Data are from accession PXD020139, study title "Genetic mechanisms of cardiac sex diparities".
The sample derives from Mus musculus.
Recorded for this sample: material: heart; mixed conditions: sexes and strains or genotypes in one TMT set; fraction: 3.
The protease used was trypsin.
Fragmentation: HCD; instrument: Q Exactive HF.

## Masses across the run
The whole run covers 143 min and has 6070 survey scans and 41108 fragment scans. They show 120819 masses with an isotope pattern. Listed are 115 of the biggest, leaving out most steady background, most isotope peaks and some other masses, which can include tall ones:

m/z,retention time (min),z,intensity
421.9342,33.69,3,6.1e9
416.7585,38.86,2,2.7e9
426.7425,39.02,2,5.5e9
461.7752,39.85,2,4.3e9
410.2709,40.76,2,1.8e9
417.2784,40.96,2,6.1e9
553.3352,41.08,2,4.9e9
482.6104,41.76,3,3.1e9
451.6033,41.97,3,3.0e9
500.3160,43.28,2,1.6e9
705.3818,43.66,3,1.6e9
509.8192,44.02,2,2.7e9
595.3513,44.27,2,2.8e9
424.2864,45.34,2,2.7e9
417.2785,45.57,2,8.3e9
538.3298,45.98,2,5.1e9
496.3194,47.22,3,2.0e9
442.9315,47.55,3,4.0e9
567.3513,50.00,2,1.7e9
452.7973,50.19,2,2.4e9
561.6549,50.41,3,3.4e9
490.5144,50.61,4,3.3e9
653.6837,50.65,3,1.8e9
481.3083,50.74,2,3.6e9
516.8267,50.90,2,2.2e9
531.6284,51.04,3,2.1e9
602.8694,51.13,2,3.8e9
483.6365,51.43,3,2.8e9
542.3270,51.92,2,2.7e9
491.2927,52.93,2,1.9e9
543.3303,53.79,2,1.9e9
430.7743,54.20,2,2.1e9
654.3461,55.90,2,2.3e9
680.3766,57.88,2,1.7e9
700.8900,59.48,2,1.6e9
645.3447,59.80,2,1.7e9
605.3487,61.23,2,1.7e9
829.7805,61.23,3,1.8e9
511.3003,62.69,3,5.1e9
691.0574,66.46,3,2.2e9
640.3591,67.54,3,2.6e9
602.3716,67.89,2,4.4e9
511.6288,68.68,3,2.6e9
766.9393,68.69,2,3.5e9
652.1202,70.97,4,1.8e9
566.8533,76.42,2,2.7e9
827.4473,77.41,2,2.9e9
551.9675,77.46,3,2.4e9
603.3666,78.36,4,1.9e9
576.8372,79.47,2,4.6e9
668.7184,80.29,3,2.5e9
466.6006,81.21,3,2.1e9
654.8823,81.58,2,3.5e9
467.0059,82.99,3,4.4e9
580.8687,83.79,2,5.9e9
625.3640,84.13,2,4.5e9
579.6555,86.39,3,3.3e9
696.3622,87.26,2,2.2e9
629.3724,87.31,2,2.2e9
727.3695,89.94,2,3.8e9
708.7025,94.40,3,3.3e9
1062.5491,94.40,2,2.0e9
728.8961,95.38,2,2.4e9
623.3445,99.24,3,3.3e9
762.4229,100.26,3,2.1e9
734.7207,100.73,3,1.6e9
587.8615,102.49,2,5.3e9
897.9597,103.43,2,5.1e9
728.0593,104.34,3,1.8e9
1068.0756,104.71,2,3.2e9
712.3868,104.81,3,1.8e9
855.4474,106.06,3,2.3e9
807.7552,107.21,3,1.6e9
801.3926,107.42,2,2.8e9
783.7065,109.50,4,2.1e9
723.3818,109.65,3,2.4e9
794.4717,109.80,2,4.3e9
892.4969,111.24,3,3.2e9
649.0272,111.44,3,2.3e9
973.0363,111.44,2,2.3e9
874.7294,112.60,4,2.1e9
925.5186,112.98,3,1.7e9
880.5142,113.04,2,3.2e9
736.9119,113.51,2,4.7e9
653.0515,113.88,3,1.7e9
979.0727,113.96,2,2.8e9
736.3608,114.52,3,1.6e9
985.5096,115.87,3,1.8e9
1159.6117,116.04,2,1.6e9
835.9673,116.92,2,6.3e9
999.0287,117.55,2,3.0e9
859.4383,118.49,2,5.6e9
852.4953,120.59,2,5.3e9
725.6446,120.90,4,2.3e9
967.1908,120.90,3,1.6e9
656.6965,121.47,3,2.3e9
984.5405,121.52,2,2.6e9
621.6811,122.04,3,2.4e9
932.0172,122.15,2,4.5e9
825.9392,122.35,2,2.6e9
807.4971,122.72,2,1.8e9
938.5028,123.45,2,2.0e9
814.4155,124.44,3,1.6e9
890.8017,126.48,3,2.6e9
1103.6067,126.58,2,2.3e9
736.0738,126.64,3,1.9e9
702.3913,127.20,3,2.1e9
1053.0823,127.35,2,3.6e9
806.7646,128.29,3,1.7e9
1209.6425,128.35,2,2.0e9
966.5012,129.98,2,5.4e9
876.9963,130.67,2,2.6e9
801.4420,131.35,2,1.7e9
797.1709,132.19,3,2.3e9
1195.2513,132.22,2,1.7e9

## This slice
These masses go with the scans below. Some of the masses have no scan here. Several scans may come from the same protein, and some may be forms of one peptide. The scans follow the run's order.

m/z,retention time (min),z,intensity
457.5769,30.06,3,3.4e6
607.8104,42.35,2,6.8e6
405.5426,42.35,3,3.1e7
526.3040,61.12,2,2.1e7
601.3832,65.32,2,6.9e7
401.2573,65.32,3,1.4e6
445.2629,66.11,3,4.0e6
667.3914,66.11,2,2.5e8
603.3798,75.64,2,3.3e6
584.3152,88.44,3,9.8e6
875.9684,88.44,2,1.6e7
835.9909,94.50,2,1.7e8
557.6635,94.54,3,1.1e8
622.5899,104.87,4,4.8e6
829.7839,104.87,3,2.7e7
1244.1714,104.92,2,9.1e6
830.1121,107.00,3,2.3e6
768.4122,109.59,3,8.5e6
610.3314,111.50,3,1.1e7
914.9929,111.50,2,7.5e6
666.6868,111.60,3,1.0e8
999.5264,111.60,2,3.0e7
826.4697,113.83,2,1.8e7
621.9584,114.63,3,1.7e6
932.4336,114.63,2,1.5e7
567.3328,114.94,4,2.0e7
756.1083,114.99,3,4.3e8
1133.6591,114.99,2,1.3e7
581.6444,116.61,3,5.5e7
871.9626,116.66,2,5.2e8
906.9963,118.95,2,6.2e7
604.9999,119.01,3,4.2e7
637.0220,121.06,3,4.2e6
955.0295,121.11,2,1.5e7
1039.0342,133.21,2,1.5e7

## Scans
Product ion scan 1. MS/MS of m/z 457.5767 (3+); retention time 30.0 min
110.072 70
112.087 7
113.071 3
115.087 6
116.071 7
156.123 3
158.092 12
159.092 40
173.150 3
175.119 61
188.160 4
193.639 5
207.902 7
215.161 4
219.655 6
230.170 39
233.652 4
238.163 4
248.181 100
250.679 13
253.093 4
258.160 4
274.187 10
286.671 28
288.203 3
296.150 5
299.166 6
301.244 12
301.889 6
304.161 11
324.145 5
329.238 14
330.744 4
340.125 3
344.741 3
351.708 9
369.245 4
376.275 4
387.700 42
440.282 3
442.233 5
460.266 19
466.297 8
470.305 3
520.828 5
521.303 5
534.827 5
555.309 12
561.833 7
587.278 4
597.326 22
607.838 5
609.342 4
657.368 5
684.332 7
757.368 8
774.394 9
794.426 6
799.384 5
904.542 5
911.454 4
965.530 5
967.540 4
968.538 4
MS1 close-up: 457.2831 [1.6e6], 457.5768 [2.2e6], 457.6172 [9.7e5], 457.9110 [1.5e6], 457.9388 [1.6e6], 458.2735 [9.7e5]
Ions assigned:
110.072,Imm-H
112.087,Imm-R-NH3
158.092,y1-NH3+
159.092,Imm-W
175.119,y1+
193.639,b1++
230.170,cleaved tag
253.093,internal DH
274.187,y2+
286.671,b3++
296.150,internal HW-CO
299.166,y4++
324.145,internal HW
340.125,internal SDH
387.700,b5++
440.282,b2-NH3+
460.266,y3+
555.309,b3-NH3+
597.326,y4+
757.368,b5-NH3+
774.394,b5+
799.384,y6+
911.454,b6+
Top candidate: (tmt)-RADSDHWVR
Certainty: high

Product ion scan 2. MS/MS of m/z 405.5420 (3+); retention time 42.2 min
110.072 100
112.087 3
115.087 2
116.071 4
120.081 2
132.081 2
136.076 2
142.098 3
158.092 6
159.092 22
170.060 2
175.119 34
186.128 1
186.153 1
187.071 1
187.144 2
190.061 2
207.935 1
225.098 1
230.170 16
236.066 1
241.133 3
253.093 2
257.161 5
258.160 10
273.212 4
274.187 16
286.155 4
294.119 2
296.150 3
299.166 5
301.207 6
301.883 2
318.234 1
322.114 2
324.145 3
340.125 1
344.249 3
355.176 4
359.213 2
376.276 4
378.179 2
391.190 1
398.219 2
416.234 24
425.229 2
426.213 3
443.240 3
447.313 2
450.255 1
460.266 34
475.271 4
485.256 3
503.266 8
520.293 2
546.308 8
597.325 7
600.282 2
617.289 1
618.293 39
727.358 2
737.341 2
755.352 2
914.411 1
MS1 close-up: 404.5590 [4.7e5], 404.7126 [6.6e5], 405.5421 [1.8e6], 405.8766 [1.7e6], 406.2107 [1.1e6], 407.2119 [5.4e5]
Compared with scan 1, this peptide measures about 156.10 Da lighter. Shared peaks include scan 1's y1+, y2+, y3+, y4+ and y4++. Shifted by that mass: scan 1's b5+ to 618.293 (b4+ here), b6+ to 755.352 (b5+ here).
Ions assigned:
110.072,Imm-H
112.087,Imm-R-NH3
158.092,y1-NH3+
159.092,Imm-W
175.119,y1+
225.098,internal DH-CO
230.170,cleaved tag
253.093,internal DH
257.161,y2-NH3+
258.160,internal WV-CO
273.212,a1+
274.187,y2+
286.155,internal WV
296.150,internal HW-CO
299.166,y4++
301.207,b1+
322.114,internal SDH-H2O
324.145,internal HW
340.125,internal SDH
378.179,b5++
391.190,y6-H2O++
416.234,b2+
443.240,y3-NH3+
460.266,y3+
475.271,a3+
485.256,b3-H2O+
503.266,b3+
597.325,y4+
600.282,b4-H2O+
618.293,b4+
727.358,a5+
737.341,b5-H2O+
755.352,b5+
914.411,y7+
Top candidate: (tmt)-ADSDHWVR
Certainty: high

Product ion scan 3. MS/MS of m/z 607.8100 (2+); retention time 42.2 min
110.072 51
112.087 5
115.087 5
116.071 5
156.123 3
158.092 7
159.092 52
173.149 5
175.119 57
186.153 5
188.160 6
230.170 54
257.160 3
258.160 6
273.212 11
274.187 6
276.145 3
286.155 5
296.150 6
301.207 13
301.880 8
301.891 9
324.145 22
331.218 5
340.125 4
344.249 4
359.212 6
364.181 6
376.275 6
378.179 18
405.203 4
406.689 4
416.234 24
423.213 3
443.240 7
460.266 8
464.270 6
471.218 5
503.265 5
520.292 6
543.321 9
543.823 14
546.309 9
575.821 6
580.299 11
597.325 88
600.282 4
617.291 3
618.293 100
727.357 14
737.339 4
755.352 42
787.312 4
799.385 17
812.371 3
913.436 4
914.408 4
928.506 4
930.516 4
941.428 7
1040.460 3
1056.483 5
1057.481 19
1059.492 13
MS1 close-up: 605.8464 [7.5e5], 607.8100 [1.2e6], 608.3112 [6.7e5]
The same neutral mass as scan 2, at another charge and at about the same time. Shared peaks include scan 2's b4+, b5+, b5++, y1+, y2+, y3+, y4+ and y7+.
Ions assigned:
110.072,Imm-H
112.087,Imm-R-NH3
158.092,y1-NH3+
159.092,Imm-W
175.119,y1+
230.170,cleaved tag
257.160,y2-NH3+
258.160,internal WV-CO
273.212,a1+
274.187,y2+
286.155,internal WV
296.150,internal HW-CO
301.207,b1+
324.145,internal HW
340.125,internal SDH
378.179,b5++
416.234,b2+
423.213,internal HWV
443.240,y3-NH3+
460.266,y3+
471.218,b6++
503.265,b3+
580.299,y4-NH3+
597.325,y4+
600.282,b4-H2O+
618.293,b4+
727.357,a5+
737.339,b5-H2O+
755.352,b5+
799.385,y6+
913.436,a6+
914.408,y7+
941.428,b6+
Top candidate: (tmt)-ADSDHWVR
Certainty: high

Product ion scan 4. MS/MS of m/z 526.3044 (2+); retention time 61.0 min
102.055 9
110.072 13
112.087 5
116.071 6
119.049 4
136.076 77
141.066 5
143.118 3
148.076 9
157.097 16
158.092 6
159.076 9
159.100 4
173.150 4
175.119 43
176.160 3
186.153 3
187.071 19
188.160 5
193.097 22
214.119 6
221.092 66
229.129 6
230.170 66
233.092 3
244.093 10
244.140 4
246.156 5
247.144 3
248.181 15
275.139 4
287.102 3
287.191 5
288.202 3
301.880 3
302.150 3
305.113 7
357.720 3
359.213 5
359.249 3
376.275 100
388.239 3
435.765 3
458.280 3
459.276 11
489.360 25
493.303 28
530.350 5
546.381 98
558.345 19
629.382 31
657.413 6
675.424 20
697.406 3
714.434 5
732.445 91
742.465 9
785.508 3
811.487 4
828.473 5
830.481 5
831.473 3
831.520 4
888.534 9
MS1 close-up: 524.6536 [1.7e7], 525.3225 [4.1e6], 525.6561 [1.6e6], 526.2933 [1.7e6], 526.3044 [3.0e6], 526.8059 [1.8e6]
Ions assigned:
102.055,Imm-E
136.076,Imm-Y
157.097,internal GV
159.076,internal GE-CO
187.071,internal GE
193.097,a2+
214.119,internal GVG
221.092,b2+
230.170,cleaved tag
244.093,internal GEG
302.150,b3-H2O+
357.720,y5-H2O++
359.249,y1-NH3+
376.275,y1+
435.765,y7-H2O++
489.360,y2+
546.381,y3+
657.413,y4-H2O+
675.424,y4+
714.434,y5-H2O+
732.445,y5+
831.520,y6+
888.534,y7+
Top candidate: YGVGEGLK(tmt)
Certainty: high

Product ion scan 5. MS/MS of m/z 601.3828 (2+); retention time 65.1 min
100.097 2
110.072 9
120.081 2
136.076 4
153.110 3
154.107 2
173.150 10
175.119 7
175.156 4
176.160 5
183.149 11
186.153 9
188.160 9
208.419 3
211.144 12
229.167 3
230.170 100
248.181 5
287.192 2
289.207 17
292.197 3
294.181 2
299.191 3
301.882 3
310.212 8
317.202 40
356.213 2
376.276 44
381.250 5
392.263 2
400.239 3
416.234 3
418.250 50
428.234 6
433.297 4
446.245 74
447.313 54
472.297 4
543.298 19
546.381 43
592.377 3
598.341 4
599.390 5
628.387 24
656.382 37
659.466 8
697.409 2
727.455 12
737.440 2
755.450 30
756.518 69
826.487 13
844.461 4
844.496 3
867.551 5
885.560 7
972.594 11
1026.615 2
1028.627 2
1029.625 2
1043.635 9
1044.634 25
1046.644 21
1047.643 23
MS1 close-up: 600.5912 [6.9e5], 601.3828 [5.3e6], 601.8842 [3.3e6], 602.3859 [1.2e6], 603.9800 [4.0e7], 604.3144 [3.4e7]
Ions assigned:
183.149,internal PI-CO
211.144,internal PI
230.170,cleaved tag
289.207,a1+
310.212,internal PIV
317.202,b1+
376.276,y1+
381.250,internal PIVA
418.250,a2+
428.234,b2-H2O+
446.245,b2+
447.313,y2+
543.298,b3+
546.381,y3+
592.377,precursor-H2O++
628.387,a4+
656.382,b4+
659.466,y4+
727.455,a5+
737.440,b5-H2O+
755.450,b5+
756.518,y5+
826.487,b6+
867.551,y6-H2O+
885.560,y6+
Top candidate: (tmt)-SEPIVAK(tmt)
Certainty: high

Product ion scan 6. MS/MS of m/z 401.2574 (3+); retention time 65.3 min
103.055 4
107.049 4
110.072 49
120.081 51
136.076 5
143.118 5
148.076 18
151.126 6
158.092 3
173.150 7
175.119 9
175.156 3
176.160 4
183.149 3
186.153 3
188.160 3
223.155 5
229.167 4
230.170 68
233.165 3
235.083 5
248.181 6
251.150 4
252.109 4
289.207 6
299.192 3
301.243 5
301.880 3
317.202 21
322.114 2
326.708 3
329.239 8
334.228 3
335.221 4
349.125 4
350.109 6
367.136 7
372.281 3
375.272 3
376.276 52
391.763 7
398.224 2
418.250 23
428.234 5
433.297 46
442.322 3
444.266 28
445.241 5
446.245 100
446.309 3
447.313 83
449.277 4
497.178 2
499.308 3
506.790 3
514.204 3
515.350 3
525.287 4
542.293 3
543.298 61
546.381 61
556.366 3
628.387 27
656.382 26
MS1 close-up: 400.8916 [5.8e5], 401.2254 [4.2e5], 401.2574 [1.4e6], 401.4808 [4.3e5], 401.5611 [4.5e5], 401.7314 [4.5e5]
The same neutral mass as scan 5, in a different charge state and at about the same time. Shared peaks include that scan's b1+, b2+, b3+, b4+, y1+, y2+ and y3+.
Ions assigned:
230.170,cleaved tag
289.207,a1+
317.202,b1+
376.276,y1+
418.250,a2+
428.234,b2-H2O+
446.245,b2+
447.313,y2+
525.287,b3-H2O+
543.298,b3+
546.381,y3+
628.387,a4+
656.382,b4+
Top candidate: (tmt)-SEPIVAK(tmt)
Certainty: fairly high

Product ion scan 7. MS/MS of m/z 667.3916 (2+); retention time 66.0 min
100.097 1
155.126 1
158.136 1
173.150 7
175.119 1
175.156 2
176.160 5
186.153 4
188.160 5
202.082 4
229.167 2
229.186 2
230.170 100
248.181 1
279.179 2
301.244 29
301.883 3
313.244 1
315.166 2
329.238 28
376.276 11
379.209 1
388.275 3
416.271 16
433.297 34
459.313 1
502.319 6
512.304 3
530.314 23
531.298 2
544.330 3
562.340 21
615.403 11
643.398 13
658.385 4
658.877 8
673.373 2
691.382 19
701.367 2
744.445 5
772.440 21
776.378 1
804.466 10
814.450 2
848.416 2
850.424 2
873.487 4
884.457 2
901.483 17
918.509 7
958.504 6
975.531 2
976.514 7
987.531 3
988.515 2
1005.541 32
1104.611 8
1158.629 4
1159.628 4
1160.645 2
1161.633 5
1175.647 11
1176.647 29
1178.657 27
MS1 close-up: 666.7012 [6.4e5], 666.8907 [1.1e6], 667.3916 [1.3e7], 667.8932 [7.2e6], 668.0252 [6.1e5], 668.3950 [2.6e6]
Ions assigned:
202.082,internal SN
230.170,cleaved tag
301.244,a1+
315.166,internal SNL
329.238,b1+
376.276,y1+
388.275,a2+
416.271,b2+
433.297,y2+
502.319,a3+
512.304,b3-H2O+
530.314,b3+
544.330,y3-H2O+
562.340,y3+
615.403,a4+
643.398,b4+
658.385,precursor-H2O++
658.877,precursor-NH3++
673.373,y4-H2O+
691.382,y4+
744.445,a5+
772.440,b5+
804.466,y5+
873.487,a6+
884.457,b6-NH3+
901.483,b6+
918.509,y6+
958.504,b7+
987.531,y7-H2O+
988.515,y7-NH3+
1005.541,y7+
Top candidate: (tmt)-VSNLEEGK(tmt)
Certainty: high

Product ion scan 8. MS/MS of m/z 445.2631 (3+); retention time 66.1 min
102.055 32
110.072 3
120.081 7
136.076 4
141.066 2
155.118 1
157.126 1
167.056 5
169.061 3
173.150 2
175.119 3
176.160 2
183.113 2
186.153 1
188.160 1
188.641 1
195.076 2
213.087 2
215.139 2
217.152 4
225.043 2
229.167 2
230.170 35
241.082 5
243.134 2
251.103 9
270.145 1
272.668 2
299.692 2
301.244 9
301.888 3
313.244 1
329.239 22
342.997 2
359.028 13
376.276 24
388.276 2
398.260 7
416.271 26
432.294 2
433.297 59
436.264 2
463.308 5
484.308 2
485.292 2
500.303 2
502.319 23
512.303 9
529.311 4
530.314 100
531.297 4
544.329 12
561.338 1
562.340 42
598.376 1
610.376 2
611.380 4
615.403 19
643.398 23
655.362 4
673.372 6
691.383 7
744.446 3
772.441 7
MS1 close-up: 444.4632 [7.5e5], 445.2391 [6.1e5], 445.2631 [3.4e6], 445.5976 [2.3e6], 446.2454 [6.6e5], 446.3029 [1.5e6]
Same neutral mass as scan 7, in a different charge state and at about the same time. Recurring here: that scan's b2+, b3+, b4+, b5+, y1+, y2+, y3+ and y4+.
Ions assigned:
102.055,Imm-E
188.641,y1++
215.139,internal LE-CO
217.152,y2++
230.170,cleaved tag
243.134,internal LE
272.668,y3-H2O++
301.244,a1+
329.239,b1+
376.276,y1+
388.276,a2+
398.260,b2-H2O+
416.271,b2+
433.297,y2+
502.319,a3+
512.303,b3-H2O+
530.314,b3+
544.329,y3-H2O+
562.340,y3+
615.403,a4+
643.398,b4+
673.372,y4-H2O+
691.383,y4+
744.446,a5+
772.441,b5+
Top candidate: (tmt)-VSNLEEGK(tmt)
Certainty: high

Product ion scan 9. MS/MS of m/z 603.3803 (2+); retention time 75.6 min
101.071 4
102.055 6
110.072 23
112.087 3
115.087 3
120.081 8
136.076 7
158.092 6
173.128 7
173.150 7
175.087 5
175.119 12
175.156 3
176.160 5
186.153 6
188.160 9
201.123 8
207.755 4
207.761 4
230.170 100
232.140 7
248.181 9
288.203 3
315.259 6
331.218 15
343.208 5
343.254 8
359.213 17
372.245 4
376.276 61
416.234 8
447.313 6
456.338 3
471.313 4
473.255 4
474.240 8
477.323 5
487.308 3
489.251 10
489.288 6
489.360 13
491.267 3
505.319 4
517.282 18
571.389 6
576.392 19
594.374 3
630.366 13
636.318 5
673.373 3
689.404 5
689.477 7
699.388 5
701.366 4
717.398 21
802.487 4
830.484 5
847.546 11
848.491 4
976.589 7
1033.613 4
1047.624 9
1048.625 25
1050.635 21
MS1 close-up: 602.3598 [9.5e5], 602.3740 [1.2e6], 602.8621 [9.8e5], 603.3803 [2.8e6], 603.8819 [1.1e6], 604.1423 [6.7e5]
Ions assigned:
102.055,Imm-E
230.170,cleaved tag
331.218,a1+
359.213,b1+
376.276,y1+
416.234,b2+
489.288,a3+
489.360,y2+
517.282,b3+
576.392,y3+
594.374,precursor-H2O++
630.366,b4+
689.404,a5+
689.477,y4+
699.388,b5-H2O+
717.398,b5+
802.487,a6+
830.484,b6+
847.546,y6+
Top candidate: (tmt)-EGTLSIK(tmt)
Certainty: high

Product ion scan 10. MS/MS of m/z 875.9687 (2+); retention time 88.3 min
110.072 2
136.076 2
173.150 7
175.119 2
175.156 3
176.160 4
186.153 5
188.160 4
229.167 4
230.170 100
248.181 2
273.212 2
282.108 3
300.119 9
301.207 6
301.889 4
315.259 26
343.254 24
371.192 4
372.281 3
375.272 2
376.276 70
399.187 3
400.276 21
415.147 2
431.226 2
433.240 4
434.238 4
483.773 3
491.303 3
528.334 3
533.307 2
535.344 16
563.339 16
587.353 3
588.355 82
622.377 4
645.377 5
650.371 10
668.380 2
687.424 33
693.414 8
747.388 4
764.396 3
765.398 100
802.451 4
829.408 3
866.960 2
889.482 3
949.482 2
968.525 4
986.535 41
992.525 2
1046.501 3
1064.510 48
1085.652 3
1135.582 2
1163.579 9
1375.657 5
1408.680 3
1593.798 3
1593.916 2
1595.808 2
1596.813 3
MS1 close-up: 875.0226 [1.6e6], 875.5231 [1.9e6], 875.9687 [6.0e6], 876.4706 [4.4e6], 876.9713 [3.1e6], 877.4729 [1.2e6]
Ions assigned:
136.076,Imm-Y
230.170,cleaved tag
282.108,internal SDP-H2O
300.119,internal SDP
315.259,a1+
343.254,b1+
372.281,a2+
376.276,y1+
399.187,internal PSDV
400.276,b2+
415.147,internal DPSD
491.303,y2+
535.344,a3+
563.339,b3+
588.355,y3+
622.377,a4+
650.371,b4+
687.424,y4+
747.388,b5-H2O+
765.398,b5+
802.451,y5+
866.960,precursor-H2O++
889.482,y6+
949.482,b7+
968.525,y7-H2O+
986.535,y7+
1046.501,b8-H2O+
1064.510,b8+
1135.582,a9+
1163.579,b9+
1375.657,b11+
1408.680,y11+
Top candidate: (tmt)-IGYSDPSDVPDK(tmt)
Certainty: high

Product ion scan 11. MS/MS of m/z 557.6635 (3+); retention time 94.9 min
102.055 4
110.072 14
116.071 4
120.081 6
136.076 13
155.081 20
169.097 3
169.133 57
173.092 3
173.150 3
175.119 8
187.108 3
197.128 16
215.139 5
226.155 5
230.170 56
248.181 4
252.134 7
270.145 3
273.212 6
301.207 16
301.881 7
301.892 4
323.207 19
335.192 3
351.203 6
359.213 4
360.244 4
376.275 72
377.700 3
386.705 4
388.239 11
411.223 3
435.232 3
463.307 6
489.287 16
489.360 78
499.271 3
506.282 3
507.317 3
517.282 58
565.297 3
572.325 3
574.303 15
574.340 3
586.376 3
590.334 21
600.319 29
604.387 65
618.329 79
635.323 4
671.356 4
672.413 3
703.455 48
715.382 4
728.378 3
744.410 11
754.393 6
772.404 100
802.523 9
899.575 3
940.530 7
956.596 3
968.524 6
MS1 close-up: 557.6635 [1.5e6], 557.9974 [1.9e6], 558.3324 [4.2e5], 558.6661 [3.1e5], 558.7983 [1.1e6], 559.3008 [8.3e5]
Ions assigned:
102.055,Imm-E
155.081,internal PG
169.133,internal PV-CO
197.128,internal PV
230.170,cleaved tag
252.134,internal PGP
273.212,a1+
301.207,b1+
351.203,internal PGPV
360.244,a2+
376.275,y1+
388.239,b2+
411.223,internal PVVD
489.287,a3+
489.360,y2+
499.271,b3-H2O+
517.282,b3+
565.297,internal PGPVVD
586.376,y3-H2O+
590.334,a4+
600.319,b4-H2O+
604.387,y3+
618.329,b4+
703.455,y4+
715.382,b5+
744.410,a6+
754.393,b6-H2O+
772.404,b6+
802.523,y5+
899.575,y6+
940.530,a8+
956.596,y7+
968.524,b8+
Top candidate: (tmt)-ASETPGPVVDLK(tmt)
Certainty: high

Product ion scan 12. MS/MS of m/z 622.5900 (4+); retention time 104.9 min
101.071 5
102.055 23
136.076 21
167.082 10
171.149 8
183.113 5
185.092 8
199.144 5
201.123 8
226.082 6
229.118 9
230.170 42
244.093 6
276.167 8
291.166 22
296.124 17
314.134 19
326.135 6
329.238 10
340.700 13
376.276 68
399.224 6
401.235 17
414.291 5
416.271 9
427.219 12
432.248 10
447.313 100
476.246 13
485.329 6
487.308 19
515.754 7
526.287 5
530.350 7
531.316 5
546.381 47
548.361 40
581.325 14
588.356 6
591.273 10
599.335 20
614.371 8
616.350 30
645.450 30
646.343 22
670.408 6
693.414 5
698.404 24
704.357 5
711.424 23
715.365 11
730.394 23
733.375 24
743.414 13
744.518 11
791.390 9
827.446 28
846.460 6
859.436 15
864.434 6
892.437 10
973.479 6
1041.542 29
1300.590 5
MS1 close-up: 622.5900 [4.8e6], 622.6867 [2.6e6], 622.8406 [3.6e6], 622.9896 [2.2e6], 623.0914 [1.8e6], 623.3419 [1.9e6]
Ions assigned:
102.055,Imm-E
226.082,internal GEG-H2O
230.170,cleaved tag
244.093,internal GEG
296.124,internal PSE-H2O
314.134,internal PSE
329.238,b1+
376.276,y1+
416.271,b2+
427.219,internal PSEI
447.313,y2+
487.308,b3+
526.287,internal PSEIV
546.381,y3+
588.356,a4+
616.350,b4+
645.450,y4+
730.394,b5+
744.518,y5+
859.436,b6+
973.479,b7+
1300.590,b11-NH3+
Top candidate: (tmt)-VSAENENGEGTPSEIVVVAK(tmt)
Certainty: high
Another precursor seems to contribute: (tmt)-GNPTVEVDLYTAK(tmt), charge 3, m/z 622.35; its peaks: b2+ 401.235, y3+ 548.361, b4+ 599.335, b5+ 698.404, y4+ 711.424, b6+ 827.446, b8+ 1041.542

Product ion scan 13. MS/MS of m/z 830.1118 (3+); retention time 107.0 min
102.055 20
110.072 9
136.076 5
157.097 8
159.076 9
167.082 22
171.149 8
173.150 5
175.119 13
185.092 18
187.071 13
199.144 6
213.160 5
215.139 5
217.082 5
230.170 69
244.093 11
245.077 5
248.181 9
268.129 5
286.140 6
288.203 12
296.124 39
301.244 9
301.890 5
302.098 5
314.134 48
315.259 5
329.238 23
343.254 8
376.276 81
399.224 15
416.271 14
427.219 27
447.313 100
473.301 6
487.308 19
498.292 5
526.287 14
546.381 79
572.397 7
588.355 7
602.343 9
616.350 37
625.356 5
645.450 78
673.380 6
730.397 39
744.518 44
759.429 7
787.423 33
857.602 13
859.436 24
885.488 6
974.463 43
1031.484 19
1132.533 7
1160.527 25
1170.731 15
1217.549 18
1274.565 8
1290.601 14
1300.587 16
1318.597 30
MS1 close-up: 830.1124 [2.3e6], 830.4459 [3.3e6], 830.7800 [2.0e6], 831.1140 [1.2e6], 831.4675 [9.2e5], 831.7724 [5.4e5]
Relative to scan 12, the neutral mass is about 0.98 Da heavier. The peaks in common include that scan's b4+, b5+, b6+, y1+, y2+, y3+, y4+ and y5+. Shifted by that mass: scan 12's b7+ to 974.463.
Ions assigned:
102.055,Imm-E
157.097,internal PS-CO
159.076,internal SA
167.082,internal PS-H2O
171.149,internal VV-CO
185.092,internal PS
187.071,internal GE
199.144,internal VV
213.160,internal IV
217.082,internal SE
230.170,cleaved tag
244.093,internal EN
245.077,internal EN(deam)
268.129,internal TPS-H2O
286.140,internal TPS
296.124,internal PSE-H2O
301.244,a1+
302.098,internal EN(deam)G
314.134,internal PSE
329.238,b1+
376.276,y1+
416.271,b2+
427.219,internal PSEI
447.313,y2+
487.308,b3+
526.287,internal PSEIV
546.381,y3+
588.355,a4+
616.350,b4+
625.356,internal PSEIVV
645.450,y4+
730.397,b5+
744.518,y5+
857.602,y6+
859.436,b6+
974.463,b7+
1031.484,b8+
1132.533,a9+
1160.527,b9+
1170.731,y9+
1217.549,b10+
1290.601,a11+
1300.587,b11-H2O+
1318.597,b11+
Top candidate: (tmt)-VSAENEN(deam)GEGTPSEIVVVAK(tmt)
Certainty: high

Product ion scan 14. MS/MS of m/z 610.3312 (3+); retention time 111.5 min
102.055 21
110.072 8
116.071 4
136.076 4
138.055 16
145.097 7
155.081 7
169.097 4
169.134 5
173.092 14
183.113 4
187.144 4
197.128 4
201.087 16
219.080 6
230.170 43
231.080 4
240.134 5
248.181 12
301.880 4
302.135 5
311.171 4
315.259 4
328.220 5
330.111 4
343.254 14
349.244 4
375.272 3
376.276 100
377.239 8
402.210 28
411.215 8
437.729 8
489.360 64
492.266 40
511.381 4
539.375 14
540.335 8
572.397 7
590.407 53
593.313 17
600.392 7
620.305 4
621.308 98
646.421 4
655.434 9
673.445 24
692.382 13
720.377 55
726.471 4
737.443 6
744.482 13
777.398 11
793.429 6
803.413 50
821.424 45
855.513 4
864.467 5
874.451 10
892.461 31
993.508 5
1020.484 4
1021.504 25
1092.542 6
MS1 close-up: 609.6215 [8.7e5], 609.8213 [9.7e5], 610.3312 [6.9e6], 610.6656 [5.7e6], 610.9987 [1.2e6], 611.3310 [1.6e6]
Ions assigned:
102.055,Imm-E
145.097,internal TA-CO
155.081,internal TA-H2O
173.092,internal TA
201.087,internal AE
219.080,internal AM(ox)
230.170,cleaved tag
302.135,internal TAE
349.244,a1+
376.276,y1+
377.239,b1+
489.360,y2+
492.266,b2+
572.397,y3-H2O+
590.407,y3+
593.313,a3+
621.308,b3+
673.445,y4-CH4SO+
692.382,a4+
720.377,b4+
737.443,y4+
744.482,y5-CH4SO+
793.429,a5+
803.413,b5-H2O+
821.424,b5+
864.467,a6+
874.451,b6-H2O+
892.461,b6+
993.508,a7+
1021.504,b7+
1092.542,b8+
Top candidate: (tmt)-FDEVTAEAM(ox)TLK(tmt)
Certainty: high

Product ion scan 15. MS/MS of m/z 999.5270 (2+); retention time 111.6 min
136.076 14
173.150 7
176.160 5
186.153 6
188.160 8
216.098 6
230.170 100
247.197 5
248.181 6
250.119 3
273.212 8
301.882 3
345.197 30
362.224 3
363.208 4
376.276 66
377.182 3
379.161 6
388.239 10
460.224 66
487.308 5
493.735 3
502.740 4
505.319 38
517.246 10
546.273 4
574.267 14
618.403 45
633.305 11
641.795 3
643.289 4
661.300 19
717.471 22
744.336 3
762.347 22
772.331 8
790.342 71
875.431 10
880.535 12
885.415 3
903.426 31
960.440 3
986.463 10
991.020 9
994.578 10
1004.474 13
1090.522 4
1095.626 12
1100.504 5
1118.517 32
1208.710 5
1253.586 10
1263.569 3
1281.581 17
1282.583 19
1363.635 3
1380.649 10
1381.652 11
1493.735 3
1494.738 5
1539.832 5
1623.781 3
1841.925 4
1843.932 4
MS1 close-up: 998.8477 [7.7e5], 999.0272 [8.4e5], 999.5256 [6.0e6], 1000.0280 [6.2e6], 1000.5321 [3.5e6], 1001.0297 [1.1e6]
Ions assigned:
136.076,Imm-Y
216.098,internal TN
230.170,cleaved tag
345.197,b1+
376.276,y1+
377.182,internal NYV
379.161,internal TNY
460.224,b2+
487.308,y2-H2O+
505.319,y2+
517.246,b3+
546.273,a4+
574.267,b4+
618.403,y3+
633.305,a5+
643.289,b5-H2O+
661.300,b5+
717.471,y4+
762.347,a6+
772.331,b6-H2O+
790.342,b6+
875.431,a7+
880.535,y5+
885.415,b7-H2O+
903.426,b7+
986.463,b8-H2O+
991.020,precursor-NH3++
994.578,y6+
1004.474,b8+
1090.522,a9+
1095.626,y7+
1100.504,b9-H2O+
1118.517,b9+
1208.710,y8+
1253.586,a10+
1263.569,b10-H2O+
1281.581,b10+
1282.583,b10+ isotope
1380.649,b11+
1381.652,b11+ isotope
1493.735,b12+
1494.738,b12+ isotope
Top candidate: (tmt)-DDGGSEITNYVLEK(tmt)
Certainty: high

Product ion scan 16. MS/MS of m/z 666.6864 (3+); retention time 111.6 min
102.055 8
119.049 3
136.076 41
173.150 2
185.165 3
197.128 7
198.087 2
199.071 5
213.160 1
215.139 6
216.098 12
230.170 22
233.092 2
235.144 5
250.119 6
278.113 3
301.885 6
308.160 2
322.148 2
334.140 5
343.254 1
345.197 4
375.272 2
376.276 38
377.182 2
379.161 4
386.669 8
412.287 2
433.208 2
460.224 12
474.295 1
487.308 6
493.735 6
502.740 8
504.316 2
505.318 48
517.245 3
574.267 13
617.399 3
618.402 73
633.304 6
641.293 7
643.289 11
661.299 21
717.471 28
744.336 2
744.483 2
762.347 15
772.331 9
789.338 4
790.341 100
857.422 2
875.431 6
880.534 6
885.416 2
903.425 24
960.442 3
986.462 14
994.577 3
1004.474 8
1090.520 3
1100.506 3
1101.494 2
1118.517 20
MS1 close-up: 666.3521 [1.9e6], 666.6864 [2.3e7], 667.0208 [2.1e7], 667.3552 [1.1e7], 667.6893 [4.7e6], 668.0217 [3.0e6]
The same neutral mass as scan 15, at another charge and at about the same time. The peaks in common include scan 15's b8+, b9+, y1+, y2+, y3+, y4+, y5+ and y6+.
Ions assigned:
102.055,Imm-E
136.076,Imm-Y
185.165,internal VL-CO
197.128,internal IT-H2O
198.087,internal TN-H2O
213.160,internal VL
215.139,internal IT
216.098,internal TN
230.170,cleaved tag
250.119,internal NY-CO
278.113,internal NY
345.197,b1+
376.276,y1+
377.182,internal NYV
379.161,internal TNY
460.224,b2+
487.308,y2-H2O+
505.318,y2+
517.245,b3+
574.267,b4+
618.402,y3+
633.304,a5+
643.289,b5-H2O+
661.299,b5+
717.471,y4+
762.347,a6+
772.331,b6-H2O+
790.341,b6+
875.431,a7+
880.534,y5+
885.416,b7-H2O+
903.425,b7+
986.462,b8-H2O+
994.577,y6+
1004.474,b8+
1090.520,a9+
1100.506,b9-H2O+
1101.494,b9-NH3+
1118.517,b9+
Top candidate: (tmt)-DDGGSEITNYVLEK(tmt)
Certainty: high

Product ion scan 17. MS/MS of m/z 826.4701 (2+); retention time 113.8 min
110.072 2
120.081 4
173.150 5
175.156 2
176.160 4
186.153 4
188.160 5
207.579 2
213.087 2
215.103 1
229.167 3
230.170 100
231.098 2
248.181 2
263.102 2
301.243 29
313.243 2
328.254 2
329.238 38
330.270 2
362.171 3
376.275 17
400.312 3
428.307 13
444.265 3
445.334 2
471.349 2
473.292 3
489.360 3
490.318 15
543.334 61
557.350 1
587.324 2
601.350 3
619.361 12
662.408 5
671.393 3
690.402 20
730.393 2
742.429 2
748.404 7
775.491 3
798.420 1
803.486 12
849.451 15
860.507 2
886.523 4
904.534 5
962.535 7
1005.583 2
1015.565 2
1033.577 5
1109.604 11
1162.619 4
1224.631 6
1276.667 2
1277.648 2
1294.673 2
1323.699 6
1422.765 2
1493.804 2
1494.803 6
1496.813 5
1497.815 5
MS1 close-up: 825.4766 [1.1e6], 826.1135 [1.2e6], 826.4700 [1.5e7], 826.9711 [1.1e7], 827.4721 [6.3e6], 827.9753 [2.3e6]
Ions assigned:
120.081,Imm-F
213.087,internal TE-H2O
215.103,internal VD
230.170,cleaved tag
231.098,internal TE
263.102,internal DF
301.243,a1+
329.238,b1+
362.171,internal VDF
376.275,y1+
400.312,a2+
428.307,b2+
473.292,y2-NH3+
490.318,y2+
543.334,b3+
601.350,y3-H2O+
619.361,y3+
662.408,a4+
690.402,b4+
730.393,y4-H2O+
748.404,y4+
775.491,a5+
803.486,b5+
849.451,y5+
886.523,b6-H2O+
904.534,b6+
962.535,y6+
1005.583,a7+
1015.565,b7-H2O+
1033.577,b7+
1109.604,y7+
1162.619,b8+
1224.631,y8+
1276.667,b9+
1323.699,y9+
Top candidate: (tmt)-VVDFLTEENK(tmt)
Certainty: high

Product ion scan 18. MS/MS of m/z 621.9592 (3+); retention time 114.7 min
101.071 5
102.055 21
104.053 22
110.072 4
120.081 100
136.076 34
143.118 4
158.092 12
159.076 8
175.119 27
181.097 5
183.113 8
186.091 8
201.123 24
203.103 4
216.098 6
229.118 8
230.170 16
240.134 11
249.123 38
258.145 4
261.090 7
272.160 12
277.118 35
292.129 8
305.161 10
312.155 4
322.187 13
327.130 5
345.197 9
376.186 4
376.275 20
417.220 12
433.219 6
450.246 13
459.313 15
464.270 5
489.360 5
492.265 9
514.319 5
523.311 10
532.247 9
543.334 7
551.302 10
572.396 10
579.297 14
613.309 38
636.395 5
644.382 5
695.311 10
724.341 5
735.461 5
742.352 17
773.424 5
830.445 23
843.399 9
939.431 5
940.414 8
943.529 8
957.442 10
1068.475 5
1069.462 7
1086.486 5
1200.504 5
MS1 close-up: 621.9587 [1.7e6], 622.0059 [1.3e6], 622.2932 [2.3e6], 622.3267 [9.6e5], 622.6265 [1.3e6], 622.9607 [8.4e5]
Ions assigned:
101.071,Imm-Q
102.055,Imm-E
104.053,Imm-M
120.081,Imm-F
136.076,Imm-Y
158.092,y1-NH3+
159.076,internal TG
175.119,y1+
183.113,internal VT-H2O
201.123,internal VT
216.098,internal NT
229.118,internal EV
240.134,internal VTG-H2O
249.123,a2+
258.145,internal VTG
261.090,internal ME
272.160,internal TGL
277.118,b2+
292.129,internal YQ
305.161,y2-NH3+
322.187,y2+
376.186,b3+
433.219,y3-NH3+
450.246,y3+
613.309,y4+
724.341,y5-H2O+
742.352,y5+
843.399,y6+
939.431,y7-H2O+
940.414,y7-NH3+
957.442,y7+
1068.475,y8-H2O+
1069.462,y8-NH3+
1086.486,y8+
1200.504,y9-NH3+
Top candidate: FEVTGLMENTEYQFR
Certainty: high

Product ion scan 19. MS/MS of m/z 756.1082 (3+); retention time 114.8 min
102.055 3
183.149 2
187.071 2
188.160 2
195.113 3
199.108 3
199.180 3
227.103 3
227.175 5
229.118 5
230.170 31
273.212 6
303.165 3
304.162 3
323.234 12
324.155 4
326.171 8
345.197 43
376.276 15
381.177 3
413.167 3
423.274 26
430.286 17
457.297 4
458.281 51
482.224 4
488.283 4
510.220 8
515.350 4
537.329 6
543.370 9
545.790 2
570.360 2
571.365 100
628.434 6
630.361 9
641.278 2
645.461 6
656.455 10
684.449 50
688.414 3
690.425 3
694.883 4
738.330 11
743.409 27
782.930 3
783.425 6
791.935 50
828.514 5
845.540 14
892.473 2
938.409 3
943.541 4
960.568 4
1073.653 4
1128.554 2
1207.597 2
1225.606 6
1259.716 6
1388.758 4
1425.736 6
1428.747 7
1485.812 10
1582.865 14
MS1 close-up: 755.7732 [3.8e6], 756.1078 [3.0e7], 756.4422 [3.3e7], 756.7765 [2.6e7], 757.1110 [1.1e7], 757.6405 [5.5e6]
Ions assigned:
102.055,Imm-E
187.071,internal EG
195.113,internal PP
199.108,internal PE-CO
199.180,internal IL-CO
227.103,internal PE
227.175,internal IL
229.118,internal LD
230.170,cleaved tag
323.234,y3++
324.155,internal PPE
345.197,b1+
376.276,y1+
381.177,internal PPEG
413.167,internal PEGE
423.274,y5++
430.286,a2+
458.281,b2+
510.220,internal PPEGE
515.350,y2-NH3+
537.329,y7++
543.370,a3+
571.365,b3+
628.434,y3-NH3+
630.361,y9++
641.278,internal PEGELD
645.461,y3+
656.455,a4+
684.449,b4+
694.883,y10++
743.409,y11++
782.930,y12-H2O++
783.425,y12-NH3++
791.935,y12++
828.514,y5-NH3+
845.540,y5+
943.541,y6-NH3+
960.568,y6+
1073.653,y7+
1259.716,y9+
1388.758,y10+
1485.812,y11+
1582.865,y12+
Top candidate: (tmt)-DILIPPEGELDAELRK(tmt)
Certainty: high

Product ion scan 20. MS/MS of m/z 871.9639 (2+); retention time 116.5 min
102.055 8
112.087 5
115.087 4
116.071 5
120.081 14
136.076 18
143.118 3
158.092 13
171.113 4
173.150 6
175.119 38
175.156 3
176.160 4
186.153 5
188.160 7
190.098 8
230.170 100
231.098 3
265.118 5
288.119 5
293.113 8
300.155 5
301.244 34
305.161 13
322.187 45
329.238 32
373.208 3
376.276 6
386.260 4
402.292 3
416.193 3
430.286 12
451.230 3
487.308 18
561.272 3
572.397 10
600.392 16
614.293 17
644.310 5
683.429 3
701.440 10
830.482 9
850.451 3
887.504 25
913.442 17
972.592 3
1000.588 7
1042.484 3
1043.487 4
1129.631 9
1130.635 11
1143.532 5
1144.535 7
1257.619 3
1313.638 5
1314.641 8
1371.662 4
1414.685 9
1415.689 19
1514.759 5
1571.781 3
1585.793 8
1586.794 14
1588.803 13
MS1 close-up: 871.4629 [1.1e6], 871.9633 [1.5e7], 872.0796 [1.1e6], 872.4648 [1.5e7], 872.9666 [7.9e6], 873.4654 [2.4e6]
Ions assigned:
102.055,Imm-E
112.087,Imm-R-NH3
120.081,Imm-F
136.076,Imm-Y
143.118,internal GL-CO
158.092,y1-NH3+
171.113,internal GL
175.119,y1+
230.170,cleaved tag
231.098,internal TE
265.118,internal EY-CO
288.119,internal TEG
293.113,internal EY
300.155,internal EGL
301.244,a1+
305.161,y2-NH3+
322.187,y2+
329.238,b1+
373.208,internal TGLT
402.292,a2+
430.286,b2+
451.230,y3+
487.308,b3+
572.397,a4+
600.392,b4+
614.293,y4+
683.429,b5-H2O+
701.440,b5+
830.482,b6+
887.504,b7+
913.442,y7+
972.592,a8+
1000.588,b8+
1042.484,y8+
1043.487,y8+ isotope
1129.631,b9+
1130.635,b9+ isotope
1143.532,y9+
1144.535,y9+ isotope
1313.638,y11+
1414.685,y12+
Top candidate: (tmt)-VTGLTEGLEYEFR
Certainty: high

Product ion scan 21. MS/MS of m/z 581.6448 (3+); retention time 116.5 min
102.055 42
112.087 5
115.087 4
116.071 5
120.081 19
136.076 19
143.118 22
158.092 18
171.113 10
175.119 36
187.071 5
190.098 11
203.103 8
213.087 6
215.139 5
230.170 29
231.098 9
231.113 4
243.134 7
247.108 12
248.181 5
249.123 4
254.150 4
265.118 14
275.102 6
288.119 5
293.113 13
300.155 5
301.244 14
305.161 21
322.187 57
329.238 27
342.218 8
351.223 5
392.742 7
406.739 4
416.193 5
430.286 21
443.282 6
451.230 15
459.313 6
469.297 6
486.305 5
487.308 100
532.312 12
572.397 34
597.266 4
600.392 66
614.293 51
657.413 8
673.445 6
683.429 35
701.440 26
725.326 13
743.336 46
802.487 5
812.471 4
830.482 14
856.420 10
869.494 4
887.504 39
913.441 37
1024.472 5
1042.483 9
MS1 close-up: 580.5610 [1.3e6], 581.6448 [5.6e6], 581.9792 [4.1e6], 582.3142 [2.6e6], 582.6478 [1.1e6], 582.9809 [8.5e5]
The same neutral mass as scan 20, at another charge and at about the same time. Recurring here: scan 20's b6+, b7+, y1+, y2+, y3+, y4+, y7+ and y8+.
Ions assigned:
102.055,Imm-E
112.087,Imm-R-NH3
120.081,Imm-F
136.076,Imm-Y
143.118,internal GL-CO
158.092,y1-NH3+
171.113,internal GL
175.119,y1+
187.071,internal EG
203.103,internal TE-CO
213.087,internal TE-H2O
215.139,internal LT
230.170,cleaved tag
231.098,internal TE
243.134,internal LE
265.118,internal EY-CO
275.102,internal EY-H2O
288.119,internal TEG
293.113,internal EY
300.155,internal EGL
301.244,a1+
305.161,y2-NH3+
322.187,y2+
329.238,b1+
430.286,b2+
451.230,y3+
459.313,a3+
469.297,b3-H2O+
487.308,b3+
572.397,a4+
597.266,y4-NH3+
600.392,b4+
614.293,y4+
673.445,a5+
683.429,b5-H2O+
701.440,b5+
725.326,y5-H2O+
743.336,y5+
802.487,a6+
812.471,b6-H2O+
830.482,b6+
856.420,y6+
869.494,b7-H2O+
887.504,b7+
913.441,y7+
1024.472,y8-H2O+
1042.483,y8+
Top candidate: (tmt)-VTGLTEGLEYEFR
Certainty: high

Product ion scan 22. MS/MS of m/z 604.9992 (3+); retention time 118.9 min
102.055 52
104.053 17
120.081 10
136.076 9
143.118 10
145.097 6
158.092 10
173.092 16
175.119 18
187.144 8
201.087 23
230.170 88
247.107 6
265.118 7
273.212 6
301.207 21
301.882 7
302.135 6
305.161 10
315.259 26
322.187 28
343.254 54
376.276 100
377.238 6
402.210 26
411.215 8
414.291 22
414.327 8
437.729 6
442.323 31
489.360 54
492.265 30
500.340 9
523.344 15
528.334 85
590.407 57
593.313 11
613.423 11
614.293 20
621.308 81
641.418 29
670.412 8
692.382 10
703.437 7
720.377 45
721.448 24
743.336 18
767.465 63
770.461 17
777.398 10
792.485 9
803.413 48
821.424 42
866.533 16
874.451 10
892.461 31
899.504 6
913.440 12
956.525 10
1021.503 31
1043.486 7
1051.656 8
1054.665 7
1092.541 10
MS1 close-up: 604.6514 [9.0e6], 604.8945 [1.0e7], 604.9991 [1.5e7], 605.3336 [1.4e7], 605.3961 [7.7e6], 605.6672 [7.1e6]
Against scan 14, the neutral mass is about 16.00 Da lighter. Recurring here: scan 14's b4+, b5+, b6+, b7+, b8+, y1+, y2+ and y3+. Shifted by that mass: scan 14's y4+ to 721.448.
Ions assigned:
102.055,Imm-E
104.053,Imm-M
120.081,Imm-F
145.097,internal TA-CO
173.092,internal TA
201.087,internal AE
230.170,cleaved tag
302.135,internal TAE
376.276,y1+
377.238,b1+
489.360,y2+
492.265,b2+
590.407,y3+
593.313,a3+
621.308,b3+
692.382,a4+
703.437,y4-H2O+
720.377,b4+
721.448,y4+
792.485,y5+
803.413,b5-H2O+
821.424,b5+
874.451,b6-H2O+
892.461,b6+
1021.503,b7+
1092.541,b8+
Top candidate: (tmt)-FDEVTAEAMTLK(tmt)
Certainty: high
Another precursor seems to contribute: (tmt)-ALNLEEGIEYEFR, charge 3, m/z 604.65; its peaks: y1+ 175.119, y2+ 322.187, b2+ 414.291, b3+ 528.334, y4+ 614.293, b4+ 641.418, y5+ 743.336, b5+ 770.461, b6+ 899.504, y7+ 913.440, b7+ 956.525

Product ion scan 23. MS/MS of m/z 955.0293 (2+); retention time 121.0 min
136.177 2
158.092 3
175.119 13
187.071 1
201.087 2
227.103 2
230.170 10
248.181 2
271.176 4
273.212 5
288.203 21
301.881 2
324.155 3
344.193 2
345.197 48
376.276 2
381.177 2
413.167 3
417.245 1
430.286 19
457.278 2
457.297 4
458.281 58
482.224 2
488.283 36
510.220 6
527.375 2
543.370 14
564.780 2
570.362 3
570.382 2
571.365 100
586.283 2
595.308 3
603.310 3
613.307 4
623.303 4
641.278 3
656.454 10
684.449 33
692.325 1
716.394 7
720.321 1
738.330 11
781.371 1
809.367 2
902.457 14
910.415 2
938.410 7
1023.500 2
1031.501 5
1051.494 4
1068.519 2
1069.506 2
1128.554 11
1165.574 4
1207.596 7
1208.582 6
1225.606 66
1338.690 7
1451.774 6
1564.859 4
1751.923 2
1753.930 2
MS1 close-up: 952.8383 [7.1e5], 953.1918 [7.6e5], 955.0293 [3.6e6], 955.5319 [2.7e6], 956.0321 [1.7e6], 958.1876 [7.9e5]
Compared with scan 19, this peptide measures about 357.26 Da lighter. Shared peaks include scan 19's b1+, b2+, b3+ and b4+. Moved by the same mass: scan 19's y3+ to 288.203 (y2+ here), y5+ to 488.283 (y4+ here), y6+ to 603.310 (y5+ here), y7+ to 716.394 (y6+ here), y9+ to 902.457 (y8+ here).
Ions assigned:
158.092,y1-NH3+
175.119,y1+
187.071,internal EG
201.087,internal AE
227.103,internal PE
230.170,cleaved tag
271.176,y2-NH3+
288.203,y2+
324.155,internal PPE
345.197,b1+
381.177,internal PPEG
413.167,internal PEGE
417.245,y3+
430.286,a2+
458.281,b2+
488.283,y4+
510.220,internal PPEGE
543.370,a3+
564.780,y10++
571.365,b3+
586.283,y5-NH3+
603.310,y5+
613.307,y11++
623.303,internal PPEGEL
641.278,internal PEGELD
656.454,a4+
684.449,b4+
716.394,y6+
902.457,y8+
1031.501,y9+
1128.554,y10+
1207.596,y11-H2O+
1208.582,y11-NH3+
1225.606,y11+
1338.690,y12+
1451.774,y13+
1564.859,y14+
Top candidate: (tmt)-DILIPPEGELDAELR
Certainty: high

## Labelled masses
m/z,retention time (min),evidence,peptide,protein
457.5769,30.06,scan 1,(tmt)-RADSDHWVR,Ttn
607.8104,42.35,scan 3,(tmt)-ADSDHWVR,Ttn
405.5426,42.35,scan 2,(tmt)-ADSDHWVR,Ttn
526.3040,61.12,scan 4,YGVGEGLK(tmt),Ttn
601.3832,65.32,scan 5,(tmt)-SEPIVAK(tmt),Ttn
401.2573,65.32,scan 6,(tmt)-SEPIVAK(tmt),Ttn
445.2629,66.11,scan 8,(tmt)-VSNLEEGK(tmt),Ttn
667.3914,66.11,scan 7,(tmt)-VSNLEEGK(tmt),Ttn
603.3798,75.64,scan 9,(tmt)-EGTLSIK(tmt),Ttn
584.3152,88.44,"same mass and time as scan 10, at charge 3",(tmt)-IGYSDPSDVPDK(tmt),Ttn
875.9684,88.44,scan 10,(tmt)-IGYSDPSDVPDK(tmt),Ttn
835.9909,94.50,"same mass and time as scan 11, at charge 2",(tmt)-ASETPGPVVDLK(tmt),Ttn
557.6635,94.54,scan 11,(tmt)-ASETPGPVVDLK(tmt),Ttn
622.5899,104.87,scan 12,(tmt)-VSAENENGEGTPSEIVVVAK(tmt),Ttn
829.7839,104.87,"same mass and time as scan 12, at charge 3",(tmt)-VSAENENGEGTPSEIVVVAK(tmt),Ttn
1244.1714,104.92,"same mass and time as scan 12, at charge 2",(tmt)-VSAENENGEGTPSEIVVVAK(tmt),Ttn
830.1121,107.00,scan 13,(tmt)-VSAENEN(deam)GEGTPSEIVVVAK(tmt),Ttn
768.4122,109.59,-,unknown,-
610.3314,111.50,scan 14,(tmt)-FDEVTAEAM(ox)TLK(tmt),Ttn
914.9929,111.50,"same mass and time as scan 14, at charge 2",(tmt)-FDEVTAEAM(ox)TLK(tmt),Ttn
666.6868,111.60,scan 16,(tmt)-DDGGSEITNYVLEK(tmt),Ttn
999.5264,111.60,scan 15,(tmt)-DDGGSEITNYVLEK(tmt),Ttn
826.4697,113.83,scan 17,(tmt)-VVDFLTEENK(tmt),Ttn
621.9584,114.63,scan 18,FEVTGLMENTEYQFR,Ttn
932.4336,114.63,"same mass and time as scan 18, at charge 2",FEVTGLMENTEYQFR,Ttn
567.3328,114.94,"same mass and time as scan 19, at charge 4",(tmt)-DILIPPEGELDAELRK(tmt),Ttn
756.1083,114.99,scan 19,(tmt)-DILIPPEGELDAELRK(tmt),Ttn
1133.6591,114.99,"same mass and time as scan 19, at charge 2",(tmt)-DILIPPEGELDAELRK(tmt),Ttn
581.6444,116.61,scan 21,(tmt)-VTGLTEGLEYEFR,Ttn
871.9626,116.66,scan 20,(tmt)-VTGLTEGLEYEFR,Ttn
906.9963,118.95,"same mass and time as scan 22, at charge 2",(tmt)-FDEVTAEAMTLK(tmt),Ttn
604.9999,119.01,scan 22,(tmt)-FDEVTAEAMTLK(tmt),Ttn
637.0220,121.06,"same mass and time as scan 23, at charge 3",(tmt)-DILIPPEGELDAELR,Ttn
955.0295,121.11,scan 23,(tmt)-DILIPPEGELDAELR,Ttn
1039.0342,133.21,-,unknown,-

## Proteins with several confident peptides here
- Scans 1, 2, 3, 4, 5, 6, 7, 8, 9, 10, 11, 12, 13, 14, 15, 16, 17, 18, 19, 20, 21, 22 and 23: 16 peptides of Titin (Ttn, A2ASS6). These scans cover residues 21418-21426, 21438-21452, 21459-21470, 21475-21490, 21636-21643, 21669-21680, 21708-21717, 21744-21763, 21854-21860, 21874-21885, 21891-21904, 21945-21959 and 22026-22038 of its 35213 residues.